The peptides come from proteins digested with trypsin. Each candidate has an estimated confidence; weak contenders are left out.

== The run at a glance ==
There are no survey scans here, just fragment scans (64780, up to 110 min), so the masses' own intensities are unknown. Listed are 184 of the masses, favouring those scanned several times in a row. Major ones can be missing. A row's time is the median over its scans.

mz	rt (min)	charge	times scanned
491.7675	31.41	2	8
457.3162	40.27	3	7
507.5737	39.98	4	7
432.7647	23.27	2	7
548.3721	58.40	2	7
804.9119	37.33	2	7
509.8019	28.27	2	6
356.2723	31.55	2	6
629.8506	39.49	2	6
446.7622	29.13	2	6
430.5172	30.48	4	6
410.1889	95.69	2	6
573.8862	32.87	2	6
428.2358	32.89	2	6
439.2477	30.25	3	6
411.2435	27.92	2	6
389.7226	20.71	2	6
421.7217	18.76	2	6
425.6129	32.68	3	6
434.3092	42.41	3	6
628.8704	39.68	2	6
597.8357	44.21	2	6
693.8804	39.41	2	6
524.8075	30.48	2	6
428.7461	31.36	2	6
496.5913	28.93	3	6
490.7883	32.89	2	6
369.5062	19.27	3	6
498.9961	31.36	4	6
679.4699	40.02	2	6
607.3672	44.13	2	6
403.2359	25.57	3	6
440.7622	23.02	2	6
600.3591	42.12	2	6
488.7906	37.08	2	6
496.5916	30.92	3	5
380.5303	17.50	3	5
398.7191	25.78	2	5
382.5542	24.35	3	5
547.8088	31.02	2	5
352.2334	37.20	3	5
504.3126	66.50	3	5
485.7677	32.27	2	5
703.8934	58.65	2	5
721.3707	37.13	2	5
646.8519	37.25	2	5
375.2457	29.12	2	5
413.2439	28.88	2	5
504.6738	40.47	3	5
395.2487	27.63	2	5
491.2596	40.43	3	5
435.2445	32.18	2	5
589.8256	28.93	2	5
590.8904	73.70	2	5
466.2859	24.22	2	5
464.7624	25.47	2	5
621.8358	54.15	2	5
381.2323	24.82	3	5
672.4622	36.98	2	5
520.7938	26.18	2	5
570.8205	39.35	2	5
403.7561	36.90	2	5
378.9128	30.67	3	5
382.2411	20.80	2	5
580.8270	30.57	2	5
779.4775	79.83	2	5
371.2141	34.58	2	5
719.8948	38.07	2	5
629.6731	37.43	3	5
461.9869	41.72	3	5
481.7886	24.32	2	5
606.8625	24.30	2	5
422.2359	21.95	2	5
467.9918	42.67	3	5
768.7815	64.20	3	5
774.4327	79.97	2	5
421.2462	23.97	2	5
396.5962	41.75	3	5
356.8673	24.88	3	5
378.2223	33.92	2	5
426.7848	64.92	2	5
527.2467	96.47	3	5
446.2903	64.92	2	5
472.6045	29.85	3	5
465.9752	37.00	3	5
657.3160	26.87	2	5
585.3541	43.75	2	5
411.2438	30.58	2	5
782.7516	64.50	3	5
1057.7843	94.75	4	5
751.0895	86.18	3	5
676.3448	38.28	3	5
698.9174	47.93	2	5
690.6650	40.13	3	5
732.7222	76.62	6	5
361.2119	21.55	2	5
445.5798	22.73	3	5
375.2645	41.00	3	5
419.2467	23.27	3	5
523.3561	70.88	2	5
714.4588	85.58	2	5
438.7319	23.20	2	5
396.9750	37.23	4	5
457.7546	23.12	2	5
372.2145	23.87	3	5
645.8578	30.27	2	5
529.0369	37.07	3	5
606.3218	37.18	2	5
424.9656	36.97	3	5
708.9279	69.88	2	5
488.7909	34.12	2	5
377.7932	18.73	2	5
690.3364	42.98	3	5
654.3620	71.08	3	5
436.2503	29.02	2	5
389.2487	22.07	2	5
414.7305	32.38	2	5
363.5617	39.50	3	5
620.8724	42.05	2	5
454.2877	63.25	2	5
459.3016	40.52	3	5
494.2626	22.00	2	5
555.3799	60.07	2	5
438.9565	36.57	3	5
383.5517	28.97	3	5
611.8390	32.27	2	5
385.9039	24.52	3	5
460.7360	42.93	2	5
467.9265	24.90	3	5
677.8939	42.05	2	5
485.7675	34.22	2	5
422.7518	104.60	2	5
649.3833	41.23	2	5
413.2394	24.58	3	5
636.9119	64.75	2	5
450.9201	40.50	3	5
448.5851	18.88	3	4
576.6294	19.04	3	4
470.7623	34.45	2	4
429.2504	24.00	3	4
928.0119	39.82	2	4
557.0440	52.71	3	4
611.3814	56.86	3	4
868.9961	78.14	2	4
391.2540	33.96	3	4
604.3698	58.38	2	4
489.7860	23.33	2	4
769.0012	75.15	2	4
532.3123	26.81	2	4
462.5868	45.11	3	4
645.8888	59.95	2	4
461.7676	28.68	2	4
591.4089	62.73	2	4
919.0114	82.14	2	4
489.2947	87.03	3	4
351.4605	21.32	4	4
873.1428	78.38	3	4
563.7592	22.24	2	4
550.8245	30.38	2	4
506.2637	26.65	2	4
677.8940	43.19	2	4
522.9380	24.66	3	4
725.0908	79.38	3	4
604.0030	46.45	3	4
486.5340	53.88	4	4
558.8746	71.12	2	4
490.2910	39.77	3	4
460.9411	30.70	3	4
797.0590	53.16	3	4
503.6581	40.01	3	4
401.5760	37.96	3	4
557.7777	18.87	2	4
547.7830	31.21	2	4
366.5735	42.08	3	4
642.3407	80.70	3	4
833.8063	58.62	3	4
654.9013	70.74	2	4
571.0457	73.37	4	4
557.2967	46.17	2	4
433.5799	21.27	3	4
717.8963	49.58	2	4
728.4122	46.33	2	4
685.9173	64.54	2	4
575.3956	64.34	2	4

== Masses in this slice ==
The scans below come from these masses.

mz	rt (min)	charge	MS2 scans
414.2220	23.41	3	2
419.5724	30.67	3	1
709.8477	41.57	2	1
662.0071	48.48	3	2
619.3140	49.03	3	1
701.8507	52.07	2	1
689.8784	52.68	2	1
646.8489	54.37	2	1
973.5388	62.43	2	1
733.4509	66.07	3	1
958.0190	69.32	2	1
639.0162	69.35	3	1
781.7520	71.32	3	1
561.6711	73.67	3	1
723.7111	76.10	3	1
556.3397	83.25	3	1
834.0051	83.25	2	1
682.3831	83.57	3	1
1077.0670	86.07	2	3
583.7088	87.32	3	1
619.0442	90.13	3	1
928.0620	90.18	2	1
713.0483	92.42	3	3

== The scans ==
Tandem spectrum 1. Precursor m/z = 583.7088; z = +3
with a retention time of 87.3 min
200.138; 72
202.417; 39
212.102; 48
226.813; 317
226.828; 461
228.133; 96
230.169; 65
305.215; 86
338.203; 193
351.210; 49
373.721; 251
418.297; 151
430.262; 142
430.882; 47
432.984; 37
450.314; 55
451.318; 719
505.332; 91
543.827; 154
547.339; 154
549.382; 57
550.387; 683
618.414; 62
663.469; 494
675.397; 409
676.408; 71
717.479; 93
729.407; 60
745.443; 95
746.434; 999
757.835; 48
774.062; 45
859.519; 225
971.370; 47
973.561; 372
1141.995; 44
Explained peaks: y1 +K[TMTpro] (451.318), y2 +V (550.387), y3 +L (663.469), b1 +[TMTpro]-I (418.297), b2 +E (547.339), b3 +Q (675.397), b4 +A (746.434), b5 +I (859.519), b6 +N (973.561), b4-NH3 (729.407), IN-CO internal (200.138), IN internal (228.133), tag ion (305.215)
Hits: {"[TMTpro]-IEQAINILVK[TMTpro]": "firm"}

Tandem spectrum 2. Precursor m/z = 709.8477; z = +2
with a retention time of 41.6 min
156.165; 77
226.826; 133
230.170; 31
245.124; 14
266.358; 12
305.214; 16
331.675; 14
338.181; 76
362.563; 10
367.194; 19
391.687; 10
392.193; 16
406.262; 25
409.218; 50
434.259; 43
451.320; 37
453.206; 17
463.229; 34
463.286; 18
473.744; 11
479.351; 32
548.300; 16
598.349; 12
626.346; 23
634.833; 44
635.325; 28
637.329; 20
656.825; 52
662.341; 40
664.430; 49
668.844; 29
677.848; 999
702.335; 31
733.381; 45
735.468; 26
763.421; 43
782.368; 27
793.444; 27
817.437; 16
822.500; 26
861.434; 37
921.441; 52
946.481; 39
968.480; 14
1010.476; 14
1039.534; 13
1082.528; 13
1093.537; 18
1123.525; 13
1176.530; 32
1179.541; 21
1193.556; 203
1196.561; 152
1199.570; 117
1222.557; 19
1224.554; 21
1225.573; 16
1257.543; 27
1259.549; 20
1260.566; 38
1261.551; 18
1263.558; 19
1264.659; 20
Explained peaks: y3 +FSR (409.218), y5 +VE (637.329), b1 +[TMTpro]-E (434.259), b4 +GSG (635.325), b5 +M[Oxidation] (782.368), b7 +VE (1010.476), y2-NH3 (245.124), y3-NH3 (392.193), y9-CH4SO (921.441), b6-CH4SO (817.437), b7-CH4SO (946.481), a1 (406.262), a2 (463.286), precursor-CH4SO++ (677.848), tag ion (305.214)
Hits: {"[TMTpro]-EGSGM[Oxidation]VEFSR": "good"}

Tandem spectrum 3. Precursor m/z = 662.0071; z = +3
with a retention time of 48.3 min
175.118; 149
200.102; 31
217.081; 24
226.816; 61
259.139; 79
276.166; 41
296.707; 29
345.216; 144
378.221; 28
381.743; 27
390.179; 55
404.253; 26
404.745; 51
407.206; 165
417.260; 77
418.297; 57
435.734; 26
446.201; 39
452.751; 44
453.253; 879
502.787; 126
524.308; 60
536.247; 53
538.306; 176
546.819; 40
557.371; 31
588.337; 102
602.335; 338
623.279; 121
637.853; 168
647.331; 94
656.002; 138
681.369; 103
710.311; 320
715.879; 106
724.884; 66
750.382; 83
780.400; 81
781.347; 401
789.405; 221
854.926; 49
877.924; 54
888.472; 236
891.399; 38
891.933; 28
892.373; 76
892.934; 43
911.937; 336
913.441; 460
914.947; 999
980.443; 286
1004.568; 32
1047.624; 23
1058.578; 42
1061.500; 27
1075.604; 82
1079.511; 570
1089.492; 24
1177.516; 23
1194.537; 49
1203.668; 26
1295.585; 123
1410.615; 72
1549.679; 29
Explained peaks: y1 +R (175.118), y2 +T (276.166), y3 +M (407.206), y4 +E (536.247), y5 +S (623.279), y6 +S (710.311), y7 +A (781.347), y9 +AQ (980.443), y10 +V (1079.511), y11 +D (1194.537), y12 +T (1295.585), y13 +D (1410.615), b1 +[TMTpro]-I (418.297), b3++ +RD (345.216), b5++ +TD (453.253), b6 +V (1004.568), b6++ (502.787), b7 +A (1075.604), b7++ (538.306), b8 +Q (1203.668), b8++ (602.335), b9++ +A (637.853), b10++ +S (681.369), b11++ +S (724.884), b12++ +E (789.405), b13++ +M (854.926), y2-NH3 (259.139), y3-NH3 (390.179), y8-H2O (891.399), y8-NH3 (892.373), y8-H2O++ (446.201), y10-H2O (1061.500), y11-NH3 (1177.516), y14-NH3 (1549.679), b2-NH3 (557.371), b5-NH3 (888.472), b7-NH3 (1058.578), b11-H2O++ (715.879), b12-H2O++ (780.400), precursor-H2O+++ (656.002), AQ internal (200.102), DT internal (217.081)
Hits: {"[TMTpro]-IRDTDVAQASSEMTR": "firm"}

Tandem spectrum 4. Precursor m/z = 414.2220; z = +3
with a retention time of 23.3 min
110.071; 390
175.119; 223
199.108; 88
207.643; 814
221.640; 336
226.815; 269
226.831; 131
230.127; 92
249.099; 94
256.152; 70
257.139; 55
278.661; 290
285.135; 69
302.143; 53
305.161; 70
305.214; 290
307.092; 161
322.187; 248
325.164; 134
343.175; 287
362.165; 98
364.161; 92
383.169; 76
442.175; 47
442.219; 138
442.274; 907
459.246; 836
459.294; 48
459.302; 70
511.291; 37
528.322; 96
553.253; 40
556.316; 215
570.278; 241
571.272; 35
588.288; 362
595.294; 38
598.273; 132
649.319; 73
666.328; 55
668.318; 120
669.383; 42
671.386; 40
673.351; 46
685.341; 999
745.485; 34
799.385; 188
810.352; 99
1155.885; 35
Explained peaks: y1 +R (175.119), y2 +F (322.187), y3 +H (459.246), y3++ (230.127), y4 +E (588.288), y5 +P (685.341), y5++ (343.175), y6 +N (799.385), b1 +[TMTpro]-H (442.274), b1++ (221.640), b2 +N (556.316), b2++ (278.661), y2-NH3 (305.161), y3-NH3 (442.219), y4-H2O (570.278), y5-NH3 (668.318), a2 (528.322), HF-CO internal (257.139), HF internal (285.135), PEH internal (364.161), imm H (110.071), tag ion (305.214)
Hits: {"[TMTpro]-HNPEHFR": "firm"}

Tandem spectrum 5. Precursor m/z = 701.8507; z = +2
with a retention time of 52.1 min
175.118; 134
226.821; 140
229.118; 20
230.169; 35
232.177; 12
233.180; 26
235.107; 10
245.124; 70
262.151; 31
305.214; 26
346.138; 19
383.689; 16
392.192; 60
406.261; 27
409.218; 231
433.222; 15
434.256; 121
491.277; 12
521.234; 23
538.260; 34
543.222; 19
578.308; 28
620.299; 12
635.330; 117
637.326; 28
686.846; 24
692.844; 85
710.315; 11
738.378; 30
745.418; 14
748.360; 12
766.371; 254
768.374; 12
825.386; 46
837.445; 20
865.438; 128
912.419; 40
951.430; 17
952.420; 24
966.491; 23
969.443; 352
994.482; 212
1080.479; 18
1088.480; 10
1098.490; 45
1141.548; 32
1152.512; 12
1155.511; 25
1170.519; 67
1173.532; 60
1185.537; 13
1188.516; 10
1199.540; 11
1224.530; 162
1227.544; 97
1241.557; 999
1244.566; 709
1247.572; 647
Against scan 2, this peptide measures about 15.99 Da lighter. Recurring here: scan 2's b1, b4, y3 and y5. Moved by the same mass: scan 2's b5 to 766.371, b7 to 994.482.
Explained peaks: y1 +R (175.118), y2 +S (262.151), y3 +F (409.218), y4 +E (538.260), y5 +V (637.326), y6 +M (768.374), y7 +G (825.386), y8 +S (912.419), y9 +G (969.443), b1 +[TMTpro]-E (434.256), b2 +G (491.277), b3 +S (578.308), b4 +G (635.330), b5 +M (766.371), b6 +V (865.438), b7 +E (994.482), b8 +F (1141.548), y2-NH3 (245.124), y3-NH3 (392.192), y4-NH3 (521.234), y5-NH3 (620.299), y9-H2O (951.430), y9-NH3 (952.420), b5-H2O (748.360), a1 (406.261), a5 (738.378), a6 (837.445), a7 (966.491), precursor-H2O++ (692.844), tag ion (305.214)
Hits: {"[TMTpro]-EGSGMVEFSR": "firm"}

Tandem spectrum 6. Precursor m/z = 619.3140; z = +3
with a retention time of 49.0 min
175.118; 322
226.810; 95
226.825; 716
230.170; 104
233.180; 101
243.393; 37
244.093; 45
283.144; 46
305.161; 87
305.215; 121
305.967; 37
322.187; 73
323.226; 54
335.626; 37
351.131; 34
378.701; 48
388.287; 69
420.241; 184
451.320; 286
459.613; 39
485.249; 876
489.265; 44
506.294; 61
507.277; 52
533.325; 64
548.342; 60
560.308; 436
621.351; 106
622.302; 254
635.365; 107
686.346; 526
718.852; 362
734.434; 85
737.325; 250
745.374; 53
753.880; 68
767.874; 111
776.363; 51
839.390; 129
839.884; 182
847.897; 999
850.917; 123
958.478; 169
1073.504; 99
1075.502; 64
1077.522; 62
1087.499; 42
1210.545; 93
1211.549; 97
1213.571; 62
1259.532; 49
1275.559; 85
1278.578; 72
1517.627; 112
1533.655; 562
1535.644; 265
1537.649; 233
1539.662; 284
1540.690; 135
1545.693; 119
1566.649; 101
Explained peaks: y1 +R (175.118), y2 +F (322.187), y3 +Y (485.249), y6++ +SK[TMTpro]D (560.308), y9++ +SDD (718.852), b1 +[TMTpro]-D (420.241), b2 +S (507.277), b3 +D (622.302), b4 +D (737.325), b7++ +SK[TMTpro]D (686.346), b8++ +Y (767.874), y2-NH3 (305.161), b2-H2O (489.265), DSK[TMTpro] internal (635.365), tag ion (305.215)
Hits: {"[TMTpro]-DSDDSK[TMTpro]DYFR": "firm"}

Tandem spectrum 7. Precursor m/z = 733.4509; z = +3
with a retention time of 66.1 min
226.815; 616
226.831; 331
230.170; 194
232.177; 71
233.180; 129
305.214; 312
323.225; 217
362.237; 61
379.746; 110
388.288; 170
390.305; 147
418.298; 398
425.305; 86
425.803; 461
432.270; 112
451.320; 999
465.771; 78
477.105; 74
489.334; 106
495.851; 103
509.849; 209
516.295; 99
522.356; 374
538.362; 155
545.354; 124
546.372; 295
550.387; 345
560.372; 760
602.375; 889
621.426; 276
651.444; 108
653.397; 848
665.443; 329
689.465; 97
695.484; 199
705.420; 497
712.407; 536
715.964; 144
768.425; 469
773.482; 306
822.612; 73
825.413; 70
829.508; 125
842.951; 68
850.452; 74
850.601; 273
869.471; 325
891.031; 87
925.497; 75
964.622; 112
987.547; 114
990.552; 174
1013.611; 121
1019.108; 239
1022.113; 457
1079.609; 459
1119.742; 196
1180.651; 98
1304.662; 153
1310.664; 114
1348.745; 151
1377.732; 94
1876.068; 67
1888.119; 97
Explained peaks: y1 +K[TMTpro] (451.320), y2 +A (522.356), y3 +M (653.397), y4 +N[Deamidated] (768.425), y5 +T (869.471), y7 +PL (1079.609), y8 +T (1180.651), y10 +PA (1348.745), y11++ +K[TMTpro] (891.031), b1 +[TMTpro]-L (418.298), b2 +K[TMTpro] (850.601), b2++ (425.803), b4++ +PA (509.849), b5 +T (1119.742), b5++ (560.372), b7++ +PL (665.443), b8++ +T (715.964), b9++ +N[Deamidated] (773.482), a1 (390.305), a2 (822.612), tag ion (305.214)
Hits: {"[TMTpro]-LK[TMTpro]PATPLTN[Deamidated]MAK[TMTpro]": "firm"}

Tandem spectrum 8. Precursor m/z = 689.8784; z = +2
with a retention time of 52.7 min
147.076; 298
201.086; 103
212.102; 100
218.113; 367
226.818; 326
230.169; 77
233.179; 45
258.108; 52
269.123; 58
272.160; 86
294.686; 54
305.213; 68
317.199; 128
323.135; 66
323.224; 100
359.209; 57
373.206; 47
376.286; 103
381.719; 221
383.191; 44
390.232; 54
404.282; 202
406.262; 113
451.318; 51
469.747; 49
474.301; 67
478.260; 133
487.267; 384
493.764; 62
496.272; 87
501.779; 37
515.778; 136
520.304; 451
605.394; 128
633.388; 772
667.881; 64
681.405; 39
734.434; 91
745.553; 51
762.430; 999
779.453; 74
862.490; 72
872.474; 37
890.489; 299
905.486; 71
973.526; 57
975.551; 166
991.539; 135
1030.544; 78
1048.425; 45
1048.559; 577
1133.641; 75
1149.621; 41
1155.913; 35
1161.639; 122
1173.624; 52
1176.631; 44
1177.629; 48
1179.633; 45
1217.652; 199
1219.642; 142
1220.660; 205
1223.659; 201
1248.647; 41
Explained peaks: y1 +Q (147.076), y2 +A (218.113), b1 +[TMTpro]-T (406.262), b2 +N (520.304), b3 +L (633.388), b4 +E (762.430), b5 +Q (890.489), b6 +T (991.539), b7 +G (1048.559), b8 +L (1161.639), y2-NH3 (201.086), b5-H2O (872.474), b6-H2O (973.526), b7-H2O (1030.544), a3 (605.394), a4 (734.434), a5 (862.490), a8 (1133.641), EQ internal (258.108), TGL internal (272.160), tag ion (305.213)
Hits: {"[TMTpro]-TNLEQTGLAQ": "firm"}

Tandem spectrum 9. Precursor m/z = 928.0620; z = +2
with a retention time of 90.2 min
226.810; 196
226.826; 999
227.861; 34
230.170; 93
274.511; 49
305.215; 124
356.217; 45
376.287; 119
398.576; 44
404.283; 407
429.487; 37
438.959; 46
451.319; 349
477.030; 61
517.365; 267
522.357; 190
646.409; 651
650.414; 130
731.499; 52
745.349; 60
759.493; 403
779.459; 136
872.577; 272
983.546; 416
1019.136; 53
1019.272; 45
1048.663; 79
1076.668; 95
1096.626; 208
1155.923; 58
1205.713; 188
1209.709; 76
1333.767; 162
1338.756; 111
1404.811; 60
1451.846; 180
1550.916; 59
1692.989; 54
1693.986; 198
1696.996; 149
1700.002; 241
Explained peaks: y1 +K[TMTpro] (451.319), y2 +A (522.357), y3 +Q (650.414), y4 +E (779.459), y6 +GF (983.546), y7 +L (1096.626), y8 +I (1209.709), y9 +E (1338.756), y10 +L (1451.846), b1 +[TMTpro]-V (404.283), b2 +L (517.365), b3 +E (646.409), b4 +I (759.493), b5 +L (872.577), b7 +GF (1076.668), b8 +E (1205.713), b9 +Q (1333.767), b10 +A (1404.811), a1 (376.287), a4 (731.499), LEI internal (356.217), tag ion (305.215)
Hits: {"[TMTpro]-VLEILGFEQAK[TMTpro]": "firm"}

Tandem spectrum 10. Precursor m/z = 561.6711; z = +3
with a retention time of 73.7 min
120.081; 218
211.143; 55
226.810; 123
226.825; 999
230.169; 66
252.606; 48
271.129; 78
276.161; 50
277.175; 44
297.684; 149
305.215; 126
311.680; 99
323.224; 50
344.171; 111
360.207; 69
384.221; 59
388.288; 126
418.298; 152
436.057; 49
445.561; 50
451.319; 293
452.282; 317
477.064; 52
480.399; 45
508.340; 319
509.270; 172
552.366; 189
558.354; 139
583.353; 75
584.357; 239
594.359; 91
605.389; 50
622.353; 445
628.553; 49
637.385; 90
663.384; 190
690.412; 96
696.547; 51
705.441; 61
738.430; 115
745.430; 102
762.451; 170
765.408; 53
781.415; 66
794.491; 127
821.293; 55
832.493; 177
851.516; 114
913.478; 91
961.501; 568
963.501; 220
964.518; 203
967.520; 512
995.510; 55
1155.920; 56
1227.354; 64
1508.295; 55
Explained peaks: y1 +K[TMTpro] (451.319), y2 +G (508.340), y3 +E (637.385), y4 +T (738.430), y5 +L (851.516), b2 +[TMTpro]-M[Oxidation]G (509.270), b3 +L (622.353), b5 +PI (832.493), b3-CH4SO (558.354), a3 (594.359), tag ion (305.215)
Hits: {"[TMTpro]-M[Oxidation]GLPILTEGK[TMTpro]": "fair", "[TMTpro]-M[Oxidation]GLPLLTEGK[TMTpro]": "speculative"}
The sequence fits with Ile and with Leu.

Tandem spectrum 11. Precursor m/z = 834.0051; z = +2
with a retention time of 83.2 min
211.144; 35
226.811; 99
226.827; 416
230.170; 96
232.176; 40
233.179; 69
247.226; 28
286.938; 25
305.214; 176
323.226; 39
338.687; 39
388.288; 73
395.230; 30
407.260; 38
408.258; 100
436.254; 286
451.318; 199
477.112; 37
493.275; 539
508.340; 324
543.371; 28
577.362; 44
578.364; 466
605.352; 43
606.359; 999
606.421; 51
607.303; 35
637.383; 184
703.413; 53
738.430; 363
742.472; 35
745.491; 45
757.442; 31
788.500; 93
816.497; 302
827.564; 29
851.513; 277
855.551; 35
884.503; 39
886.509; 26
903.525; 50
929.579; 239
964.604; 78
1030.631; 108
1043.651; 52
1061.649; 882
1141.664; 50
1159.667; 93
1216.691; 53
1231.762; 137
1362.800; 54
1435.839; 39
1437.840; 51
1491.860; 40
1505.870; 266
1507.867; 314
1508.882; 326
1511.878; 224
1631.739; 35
Explained peaks: y1 +K[TMTpro] (451.318), y2 +G (508.340), y3 +E (637.383), y4 +T (738.430), y5 +L (851.513), y6 +I (964.604), y7 +P (1061.649), y9 +GL (1231.762), b1 +[TMTpro]-M (436.254), b2 +G (493.275), b3 +L (606.359), b4 +P (703.413), b5 +I (816.497), b6 +L (929.579), b7 +T (1030.631), b8 +E (1159.667), b9 +G (1216.691), b8-H2O (1141.664), a1 (408.258), a3 (578.364), a5 (788.500), LP internal (211.144), tag ion (305.214)
Hits: {"[TMTpro]-MGLPILTEGK[TMTpro]": "fair", "[TMTpro]-MGLPLLTEGK[TMTpro]": "speculative"}
The sequence fits with Ile and with Leu.

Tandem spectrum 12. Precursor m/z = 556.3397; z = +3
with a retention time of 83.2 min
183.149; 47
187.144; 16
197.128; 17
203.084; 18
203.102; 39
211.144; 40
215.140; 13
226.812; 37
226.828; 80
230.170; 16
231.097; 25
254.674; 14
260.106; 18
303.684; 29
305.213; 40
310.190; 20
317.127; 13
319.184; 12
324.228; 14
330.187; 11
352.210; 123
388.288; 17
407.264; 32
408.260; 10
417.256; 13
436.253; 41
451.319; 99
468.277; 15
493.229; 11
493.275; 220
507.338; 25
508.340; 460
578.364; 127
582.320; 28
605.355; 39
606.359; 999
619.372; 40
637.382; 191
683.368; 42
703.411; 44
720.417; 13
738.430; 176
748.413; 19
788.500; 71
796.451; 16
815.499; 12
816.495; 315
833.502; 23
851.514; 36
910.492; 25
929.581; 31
Explained peaks: y1 +K[TMTpro] (451.319), y2 +G (508.340), y2++ (254.674), y3 +E (637.382), y4 +T (738.430), y5 +L (851.514), b1 +[TMTpro]-M (436.253), b2 +G (493.275), b3 +L (606.359), b4 +P (703.411), b5 +I (816.495), b6 +L (929.581), y3-H2O (619.372), y3-H2O++ (310.190), y4-H2O (720.417), y5-H2O (833.502), y5-H2O++ (417.256), a1 (408.260), a3 (578.364), a5 (788.500), LP-CO internal (183.149), LT-CO internal (187.144), LT-H2O internal (197.128), TE-CO internal (203.102), LP internal (211.144), LT internal (215.140), TE internal (231.097), LPI internal (324.228), tag ion (305.213)
Hits: {"[TMTpro]-MGLPILTEGK[TMTpro]": "fair", "[TMTpro]-MGLPLLTEGK[TMTpro]": "speculative"}
The sequence fits with Ile and with Leu.

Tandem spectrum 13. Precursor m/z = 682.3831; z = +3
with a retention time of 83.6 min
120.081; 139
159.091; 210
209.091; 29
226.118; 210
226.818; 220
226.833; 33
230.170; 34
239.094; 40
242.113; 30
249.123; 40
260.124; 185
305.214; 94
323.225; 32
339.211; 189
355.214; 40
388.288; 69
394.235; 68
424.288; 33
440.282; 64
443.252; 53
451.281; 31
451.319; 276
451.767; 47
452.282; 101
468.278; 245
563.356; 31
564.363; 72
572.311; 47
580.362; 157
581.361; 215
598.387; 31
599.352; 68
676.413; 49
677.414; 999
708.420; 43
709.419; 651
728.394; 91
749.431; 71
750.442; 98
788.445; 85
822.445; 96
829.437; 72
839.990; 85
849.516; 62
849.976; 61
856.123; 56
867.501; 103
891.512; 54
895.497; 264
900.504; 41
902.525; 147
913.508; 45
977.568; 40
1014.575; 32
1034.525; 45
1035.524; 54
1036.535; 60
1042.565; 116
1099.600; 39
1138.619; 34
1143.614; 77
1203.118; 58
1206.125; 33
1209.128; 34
Explained peaks: y1 +K[TMTpro] (451.319), y2 +E (580.362), y3 +P (677.414), y3++ (339.211), y5 +PQ (902.525), y5++ (451.767), b1 +[TMTpro]-Y (468.278), b2 +I (581.361), b3 +Q (709.419), b4 +W (895.497), b5 +F (1042.565), b6 +T (1143.614), y4-NH3 (788.445), y4-H2O++ (394.235), y5-NH3++ (443.252), b2-H2O (563.356), a1 (440.282), a4 (867.501), a5 (1014.575), PQ internal (226.118), FT internal (249.123), imm F (120.081), imm W (159.091), tag ion (305.214)
Hits: {"[TMTpro]-YIQWFTPQPEK[TMTpro]": "firm"}

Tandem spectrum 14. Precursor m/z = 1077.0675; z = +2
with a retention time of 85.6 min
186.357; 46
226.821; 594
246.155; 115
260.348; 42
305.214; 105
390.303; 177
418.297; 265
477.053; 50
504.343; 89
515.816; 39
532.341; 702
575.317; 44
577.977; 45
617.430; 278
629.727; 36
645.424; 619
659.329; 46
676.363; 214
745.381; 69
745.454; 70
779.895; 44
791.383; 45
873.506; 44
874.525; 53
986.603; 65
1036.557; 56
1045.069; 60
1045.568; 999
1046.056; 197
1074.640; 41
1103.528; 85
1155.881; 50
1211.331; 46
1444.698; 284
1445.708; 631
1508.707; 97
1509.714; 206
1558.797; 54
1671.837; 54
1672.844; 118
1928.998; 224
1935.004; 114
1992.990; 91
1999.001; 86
Explained peaks: y2 +AR (246.155), y5 +VTE (575.317), y6 +T (676.363), y7 +D (791.383), y14 (1508.707), b1 +[TMTpro]-L (418.297), b2 +N (532.341), b3 +I (645.424), b6 +PML (986.603), y6-NH3 (659.329), y11-CH4SO (1103.528), y14-CH4SO (1444.698), y16-CH4SO (1671.837), a1 (390.303), a2 (504.343), a3 (617.430), precursor-CH4SO++ (1045.069), tag ion (305.214)
Hits: {"[TMTpro]-LNIPMLSAAM[Oxidation]DTVTEAR": "firm"}

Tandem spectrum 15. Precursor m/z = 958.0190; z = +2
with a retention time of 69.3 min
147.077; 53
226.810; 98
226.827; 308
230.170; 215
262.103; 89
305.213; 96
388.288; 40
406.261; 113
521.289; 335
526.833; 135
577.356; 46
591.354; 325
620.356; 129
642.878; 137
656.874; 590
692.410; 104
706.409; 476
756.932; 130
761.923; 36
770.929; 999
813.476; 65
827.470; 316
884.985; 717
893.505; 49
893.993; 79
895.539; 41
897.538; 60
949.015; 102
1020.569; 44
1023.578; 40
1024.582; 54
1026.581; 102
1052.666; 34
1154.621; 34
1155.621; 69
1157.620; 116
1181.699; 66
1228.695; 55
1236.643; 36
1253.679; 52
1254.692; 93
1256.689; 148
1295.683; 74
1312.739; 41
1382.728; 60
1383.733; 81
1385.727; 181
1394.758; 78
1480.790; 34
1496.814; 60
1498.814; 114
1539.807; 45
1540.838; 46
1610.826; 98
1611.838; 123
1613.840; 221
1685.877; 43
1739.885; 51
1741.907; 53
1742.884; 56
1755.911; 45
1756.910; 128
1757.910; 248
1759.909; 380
Explained peaks: y1 +Q (147.077), y2 +D (262.103), y8 (1295.683), y9 +V (1394.758), b1 +[TMTpro]-T (406.261), b2 +D (521.289), b3 +V (620.356), b4 +K[TMTpro] (1052.666), b5 +E (1181.699), b5++ (591.354), b6 +M (1312.739), b6++ (656.874), b7++ +V (706.409), b8++ +E (770.929), b9++ +L (827.470), b10++ +D (884.985), b8-H2O++ (761.923), precursor-H2O++ (949.015), tag ion (305.213)
Hits: {"[TMTpro]-TDVK[TMTpro]EMVELDQ": "firm"}

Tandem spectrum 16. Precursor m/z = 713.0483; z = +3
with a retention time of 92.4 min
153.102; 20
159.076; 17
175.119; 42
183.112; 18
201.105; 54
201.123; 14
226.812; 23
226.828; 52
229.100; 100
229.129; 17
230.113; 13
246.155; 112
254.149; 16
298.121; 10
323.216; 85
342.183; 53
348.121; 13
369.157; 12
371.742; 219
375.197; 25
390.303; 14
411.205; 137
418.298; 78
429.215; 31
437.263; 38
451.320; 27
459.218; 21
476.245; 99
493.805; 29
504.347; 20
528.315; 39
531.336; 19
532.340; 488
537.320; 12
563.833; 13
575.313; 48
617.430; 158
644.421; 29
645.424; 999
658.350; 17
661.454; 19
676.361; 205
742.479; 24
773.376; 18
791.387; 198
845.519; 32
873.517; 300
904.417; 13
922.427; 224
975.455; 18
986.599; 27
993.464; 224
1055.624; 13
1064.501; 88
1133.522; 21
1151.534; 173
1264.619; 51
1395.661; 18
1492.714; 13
Relative to scan 14, the neutral mass is about 16.00 Da lighter. Recurring here: that scan's b1, b2, b3, b6, y2, y5, y6 and y7. Moved by the same mass: that scan's y14 to 1492.714.
Explained peaks: y1 +R (175.119), y2 +A (246.155), y3 +E (375.197), y4 +T (476.245), y5 +V (575.313), y6 +T (676.361), y7 +D (791.387), y8 +M (922.427), y9 +A (993.464), y10 +A (1064.501), y11 +S (1151.534), y12 +L (1264.619), y13 +M (1395.661), y14 +P (1492.714), b1 +[TMTpro]-L (418.298), b2 +N (532.340), b3 +I (645.424), b4 +P (742.479), b5 +M (873.517), b6 +L (986.599), y2-NH3 (229.129), y4-NH3 (459.218), y4-NH3++ (230.113), y6-H2O (658.350), y7-H2O (773.376), y8-H2O (904.417), y9-H2O (975.455), y11-H2O (1133.522), b7-H2O (1055.624), a1 (390.303), a2 (504.347), a3 (617.430), a5 (845.519), SA internal (159.076), LS-H2O internal (183.112), PM-CO internal (201.105), LS internal (201.123), PM internal (229.100), IPM internal (342.183), MDT internal (348.121), PMLS internal (429.215)
Hits: {"[TMTpro]-LNIPMLSAAMDTVTEAR": "firm"}

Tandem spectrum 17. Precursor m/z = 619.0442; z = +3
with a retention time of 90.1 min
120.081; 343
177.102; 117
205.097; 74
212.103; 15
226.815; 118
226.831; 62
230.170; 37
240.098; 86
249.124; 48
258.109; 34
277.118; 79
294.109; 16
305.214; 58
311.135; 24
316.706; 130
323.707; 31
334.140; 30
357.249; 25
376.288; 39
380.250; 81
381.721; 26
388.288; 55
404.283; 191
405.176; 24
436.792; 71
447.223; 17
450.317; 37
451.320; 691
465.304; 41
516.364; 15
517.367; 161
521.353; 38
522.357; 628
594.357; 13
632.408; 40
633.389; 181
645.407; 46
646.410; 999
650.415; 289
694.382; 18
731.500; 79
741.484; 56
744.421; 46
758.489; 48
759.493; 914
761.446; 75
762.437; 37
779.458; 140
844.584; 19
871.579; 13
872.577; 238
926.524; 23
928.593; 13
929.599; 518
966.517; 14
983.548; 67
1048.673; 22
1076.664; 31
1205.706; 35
Same neutral mass as scan 9, at another charge and at about the same time. Recurring here: scan 9's b5, b7, b8, y1, y2, y3, y4 and y6.
Explained peaks: y1 +K[TMTpro] (451.320), y2 +A (522.357), y3 +Q (650.415), y4 +E (779.458), y5 +F (926.524), y6 +G (983.548), b1 +[TMTpro]-V (404.283), b2 +L (517.367), b3 +E (646.410), b4 +I (759.493), b5 +L (872.577), b6 +G (929.599), b7 +F (1076.664), b8 +E (1205.706), y3-H2O (632.408), y3-NH3 (633.389), y4-H2O (761.446), y4-NH3 (762.437), y4-NH3++ (381.721), y6-NH3 (966.517), b4-H2O (741.484), a1 (376.288), a4 (731.500), a5 (844.584), a7 (1048.673), GF-CO internal (177.102), GF internal (205.097), EQ-H2O internal (240.098), FE-CO internal (249.124), EQ internal (258.109), FE internal (277.118), GFE internal (334.140), FEQ internal (405.176), LGFE internal (447.223), imm F (120.081), tag ion (305.214)
Hits: {"[TMTpro]-VLEILGFEQAK[TMTpro]": "firm"}

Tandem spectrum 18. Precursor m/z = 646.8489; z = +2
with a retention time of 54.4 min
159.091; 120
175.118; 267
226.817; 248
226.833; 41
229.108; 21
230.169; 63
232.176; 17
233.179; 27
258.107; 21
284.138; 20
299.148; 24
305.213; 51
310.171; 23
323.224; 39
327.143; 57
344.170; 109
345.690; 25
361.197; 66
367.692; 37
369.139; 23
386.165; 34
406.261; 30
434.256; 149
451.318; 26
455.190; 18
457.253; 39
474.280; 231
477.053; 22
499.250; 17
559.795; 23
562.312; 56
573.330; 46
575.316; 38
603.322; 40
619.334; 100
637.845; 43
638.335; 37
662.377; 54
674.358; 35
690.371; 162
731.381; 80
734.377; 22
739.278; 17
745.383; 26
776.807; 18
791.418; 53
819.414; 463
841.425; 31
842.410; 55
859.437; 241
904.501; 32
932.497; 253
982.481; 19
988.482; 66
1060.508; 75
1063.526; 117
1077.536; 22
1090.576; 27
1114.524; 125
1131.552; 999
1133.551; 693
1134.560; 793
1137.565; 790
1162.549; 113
Explained peaks: y1 +R (175.118), y2 +W (361.197), y3 +L (474.280), y4 +E (603.322), y5 +A (674.358), y6 +G (731.381), y7 +Q (859.437), b1 +[TMTpro]-E (434.256), b2 +Q (562.312), b3 +G (619.334), b4 +A (690.371), b5 +E (819.414), b6 +L (932.497), y2-NH3 (344.170), y3-NH3 (457.253), y7-H2O (841.425), y7-NH3 (842.410), a1 (406.261), a4 (662.377), a5 (791.418), a6 (904.501), precursor-H2O++ (637.845), precursor-NH3++ (638.335), GAE internal (258.107), QGAE internal (386.165), imm W (159.091), tag ion (305.213)
Hits: {"[TMTpro]-EQGAELWR": "firm"}

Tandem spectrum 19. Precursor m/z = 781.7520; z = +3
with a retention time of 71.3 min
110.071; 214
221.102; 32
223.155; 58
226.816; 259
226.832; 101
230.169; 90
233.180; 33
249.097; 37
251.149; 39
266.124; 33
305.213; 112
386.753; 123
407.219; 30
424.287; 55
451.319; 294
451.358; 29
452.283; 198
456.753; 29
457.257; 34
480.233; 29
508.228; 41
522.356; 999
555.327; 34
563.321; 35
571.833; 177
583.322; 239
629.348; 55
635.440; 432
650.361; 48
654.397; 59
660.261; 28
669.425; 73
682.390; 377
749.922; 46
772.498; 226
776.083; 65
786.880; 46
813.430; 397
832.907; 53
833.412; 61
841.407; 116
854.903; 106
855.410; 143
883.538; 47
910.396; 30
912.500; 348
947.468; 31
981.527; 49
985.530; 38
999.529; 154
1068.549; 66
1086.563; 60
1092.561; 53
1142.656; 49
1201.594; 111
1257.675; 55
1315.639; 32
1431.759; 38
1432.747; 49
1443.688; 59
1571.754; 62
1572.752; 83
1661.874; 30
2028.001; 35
Explained peaks: y1 +K[TMTpro] (451.319), y2 +A (522.356), y3 +I (635.440), y4 +H (772.498), y4++ (386.753), y8 (1142.656), y8++ (571.833), y9 +N[Deamidated] (1257.675), y9++ (629.348), y11 +SS (1431.759), b1 +[TMTpro]-F (452.283), b2 +M (583.322), b3 +V (682.390), b4 +M (813.430), b5 +V (912.500), b6 +S (999.529), b7 +S (1086.563), b8 +N[Deamidated] (1201.594), b10 +GG (1315.639), b11 +Q (1443.688), b12 +Q (1571.754), b13++ +H (854.903), y5-NH3 (883.538), y8-NH3++ (563.321), b6-H2O (981.527), b7-H2O (1068.549), a1 (424.287), a2 (555.327), a3 (654.397), precursor-NH3+++ (776.083), HI-CO internal (223.155), HI internal (251.149), QH internal (266.124), imm H (110.071), tag ion (305.213), b13++ isotope (855.410), b12 isotope (1572.752)
Hits: {"[TMTpro]-FMVMVSSN[Deamidated]GGQQHIAK[TMTpro]": "firm"}

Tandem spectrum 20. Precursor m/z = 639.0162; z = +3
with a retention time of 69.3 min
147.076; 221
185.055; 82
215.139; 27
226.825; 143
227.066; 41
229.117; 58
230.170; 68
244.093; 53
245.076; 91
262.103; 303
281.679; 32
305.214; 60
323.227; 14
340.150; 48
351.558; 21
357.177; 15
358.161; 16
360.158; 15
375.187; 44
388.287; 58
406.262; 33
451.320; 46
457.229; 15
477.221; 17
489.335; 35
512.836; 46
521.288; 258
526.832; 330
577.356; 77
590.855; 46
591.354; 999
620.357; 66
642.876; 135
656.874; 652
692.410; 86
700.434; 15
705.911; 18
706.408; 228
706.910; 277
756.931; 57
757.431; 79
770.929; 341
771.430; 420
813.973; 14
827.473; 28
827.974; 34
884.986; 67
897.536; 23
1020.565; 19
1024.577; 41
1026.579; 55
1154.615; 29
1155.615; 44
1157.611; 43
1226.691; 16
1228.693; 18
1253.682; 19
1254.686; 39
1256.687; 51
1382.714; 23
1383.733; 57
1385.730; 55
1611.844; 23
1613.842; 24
The same neutral mass as scan 15, at another charge and at about the same time. The peaks in common include that scan's b5++, b6++, b7++, b8++, b9++, b10++, y1 and y2.
Explained peaks: y1 +Q (147.076), y2 +D (262.103), y3 +L (375.187), b1 +[TMTpro]-T (406.262), b2 +D (521.288), b3 +V (620.357), b4++ +K[TMTpro] (526.832), b5++ +E (591.354), b6++ +M (656.874), b7++ +V (706.408), b8++ +E (770.929), b9++ +L (827.473), b10++ +D (884.986), y2-H2O (244.093), y2-NH3 (245.076), y3-H2O (357.177), y3-NH3 (358.161), VE internal (229.117), EMV internal (360.158), VELD internal (457.229), tag ion (305.214), b7++ isotope (706.910), b8++ isotope (771.430), b9++ isotope (827.974)
Hits: {"[TMTpro]-TDVK[TMTpro]EMVELDQ": "firm"}

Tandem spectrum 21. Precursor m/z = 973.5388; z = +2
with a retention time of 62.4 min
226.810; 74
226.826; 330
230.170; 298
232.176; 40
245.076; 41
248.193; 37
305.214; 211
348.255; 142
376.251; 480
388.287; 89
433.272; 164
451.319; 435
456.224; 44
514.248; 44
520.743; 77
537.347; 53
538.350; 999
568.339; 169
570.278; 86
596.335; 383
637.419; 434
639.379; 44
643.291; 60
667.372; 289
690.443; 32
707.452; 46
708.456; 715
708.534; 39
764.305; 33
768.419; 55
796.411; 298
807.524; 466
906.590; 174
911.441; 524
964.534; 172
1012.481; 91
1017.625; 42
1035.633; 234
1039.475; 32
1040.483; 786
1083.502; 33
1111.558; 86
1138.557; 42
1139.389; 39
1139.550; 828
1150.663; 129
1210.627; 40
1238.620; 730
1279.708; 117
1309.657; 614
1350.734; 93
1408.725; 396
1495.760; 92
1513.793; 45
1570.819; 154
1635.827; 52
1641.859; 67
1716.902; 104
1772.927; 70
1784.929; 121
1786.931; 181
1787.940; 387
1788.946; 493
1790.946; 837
Explained peaks: y1 +K[TMTpro] (451.319), y2 +S (538.350), y3 +V (637.419), y4 +A (708.456), y5 +V (807.524), y6 +V (906.590), y7 +E (1035.633), y8 +D (1150.663), y9 +E (1279.708), y10 +A (1350.734), y11 +Y (1513.793), y12 +G (1570.819), b1 +[TMTpro]-A (376.251), b2 +G (433.272), b3 +Y (596.335), b4 +A (667.372), b5 +E (796.411), b6 +D (911.441), b7 +E (1040.483), b8 +V (1139.550), b9 +V (1238.620), b10 +A (1309.657), b11 +V (1408.725), b12 +S (1495.760), y4-H2O (690.443), y7-H2O (1017.625), a1 (348.255), a3 (568.339), a4 (639.379), a5 (768.419), a8 (1111.558), a9 (1210.627), precursor-H2O++ (964.534), ED internal (245.076), tag ion (305.214)
Hits: {"[TMTpro]-AGYAEDEVVAVSK[TMTpro]": "firm"}

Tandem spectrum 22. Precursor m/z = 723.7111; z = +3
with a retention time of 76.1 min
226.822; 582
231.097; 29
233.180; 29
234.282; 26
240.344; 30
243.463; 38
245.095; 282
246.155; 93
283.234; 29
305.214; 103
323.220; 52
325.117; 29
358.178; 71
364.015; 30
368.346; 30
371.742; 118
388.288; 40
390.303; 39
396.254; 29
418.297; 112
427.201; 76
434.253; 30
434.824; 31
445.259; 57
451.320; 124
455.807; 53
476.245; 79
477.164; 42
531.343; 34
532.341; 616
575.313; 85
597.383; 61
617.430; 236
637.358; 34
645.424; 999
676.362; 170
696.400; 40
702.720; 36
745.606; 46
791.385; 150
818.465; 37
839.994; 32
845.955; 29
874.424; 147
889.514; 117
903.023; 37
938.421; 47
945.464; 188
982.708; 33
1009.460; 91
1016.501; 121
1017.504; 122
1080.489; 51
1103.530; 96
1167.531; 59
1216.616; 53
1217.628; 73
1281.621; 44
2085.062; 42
Relative to scan 14, this peptide measures about 15.99 Da heavier. Recurring here: that scan's b1, b2, b3, y2, y5, y6 and y7.
Explained peaks: y2 +AR (246.155), y4 +TE (476.245), y5 +V (575.313), y6 +T (676.362), y7 +D (791.385), y8 +M[Oxidation] (938.421), y9 +A (1009.460), y10 +A (1080.489), y11 +S (1167.531), b1 +[TMTpro]-L (418.297), b2 +N (532.341), b3 +I (645.424), b5 +PM[Oxidation] (889.514), y8-CH4SO (874.424), y9-CH4SO (945.464), y10-CH4SO (1016.501), y11-CH4SO (1103.530), y12-CH4SO (1216.616), a1 (390.303), a3 (617.430), TE internal (231.097), PM[Oxidation] internal (245.095), IPM[Oxidation] internal (358.178), tag ion (305.214), y10-CH4SO isotope (1017.504), y12-CH4SO isotope (1217.628)
Hits: {"[TMTpro]-LNIPM[Oxidation]LSAAM[Oxidation]DTVTEAR": "firm"}

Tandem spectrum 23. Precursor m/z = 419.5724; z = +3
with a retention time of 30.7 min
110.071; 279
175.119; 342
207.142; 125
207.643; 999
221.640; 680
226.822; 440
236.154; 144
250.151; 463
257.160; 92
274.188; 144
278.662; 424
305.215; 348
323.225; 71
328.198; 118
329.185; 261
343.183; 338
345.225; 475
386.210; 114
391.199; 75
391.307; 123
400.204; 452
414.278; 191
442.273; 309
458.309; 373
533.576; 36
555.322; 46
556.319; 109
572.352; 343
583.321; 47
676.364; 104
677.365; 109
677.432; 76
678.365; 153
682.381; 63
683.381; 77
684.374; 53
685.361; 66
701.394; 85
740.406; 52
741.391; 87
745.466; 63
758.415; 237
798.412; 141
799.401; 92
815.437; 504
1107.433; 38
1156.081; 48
Explained peaks: y1 +R (175.119), y2 +V (274.188), y3 +A (345.225), y4 +L (458.309), y5 +N (572.352), y6 +E (701.394), y7 +G (758.415), y8 +G (815.437), b1 +[TMTpro]-H (442.273), b1++ (221.640), b2++ +G (250.151), b3 +G (556.319), b3++ (278.662), b4 +E (685.361), b4++ (343.183), b5 +N (799.401), b5++ (400.204), y2-NH3 (257.160), y3-NH3 (328.198), y5-NH3 (555.322), y6-H2O (683.381), y6-NH3 (684.374), y7-H2O (740.406), y7-NH3 (741.391), y8-NH3 (798.412), b5-H2O++ (391.199), a1 (414.278), imm H (110.071), tag ion (305.215)
Hits: {"[TMTpro]-HGGENLAVR": "firm"}

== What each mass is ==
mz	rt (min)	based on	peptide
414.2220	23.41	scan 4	[TMTpro]-HNPEHFR
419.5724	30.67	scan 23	[TMTpro]-HGGENLAVR
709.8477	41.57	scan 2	[TMTpro]-EGSGM[Oxidation]VEFSR
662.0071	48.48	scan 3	[TMTpro]-IRDTDVAQASSEMTR
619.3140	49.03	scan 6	[TMTpro]-DSDDSK[TMTpro]DYFR
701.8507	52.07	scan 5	[TMTpro]-EGSGMVEFSR
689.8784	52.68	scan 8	[TMTpro]-TNLEQTGLAQ
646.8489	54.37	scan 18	[TMTpro]-EQGAELWR
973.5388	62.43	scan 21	[TMTpro]-AGYAEDEVVAVSK[TMTpro]
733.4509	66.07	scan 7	[TMTpro]-LK[TMTpro]PATPLTN[Deamidated]MAK[TMTpro]
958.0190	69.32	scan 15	[TMTpro]-TDVK[TMTpro]EMVELDQ
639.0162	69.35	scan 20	[TMTpro]-TDVK[TMTpro]EMVELDQ
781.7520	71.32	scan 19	[TMTpro]-FMVMVSSN[Deamidated]GGQQHIAK[TMTpro]
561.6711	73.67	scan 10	[TMTpro]-M[Oxidation]GLPILTEGK[TMTpro] (I or L uncertain)
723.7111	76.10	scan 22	[TMTpro]-LNIPM[Oxidation]LSAAM[Oxidation]DTVTEAR
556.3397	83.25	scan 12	[TMTpro]-MGLPILTEGK[TMTpro] (I or L uncertain)
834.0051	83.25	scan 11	[TMTpro]-MGLPILTEGK[TMTpro] (I or L uncertain)
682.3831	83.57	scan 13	[TMTpro]-YIQWFTPQPEK[TMTpro]
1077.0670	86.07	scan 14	[TMTpro]-LNIPMLSAAM[Oxidation]DTVTEAR
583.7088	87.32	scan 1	[TMTpro]-IEQAINILVK[TMTpro]
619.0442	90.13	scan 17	[TMTpro]-VLEILGFEQAK[TMTpro]
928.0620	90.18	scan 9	[TMTpro]-VLEILGFEQAK[TMTpro]
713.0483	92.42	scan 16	[TMTpro]-LNIPMLSAAMDTVTEAR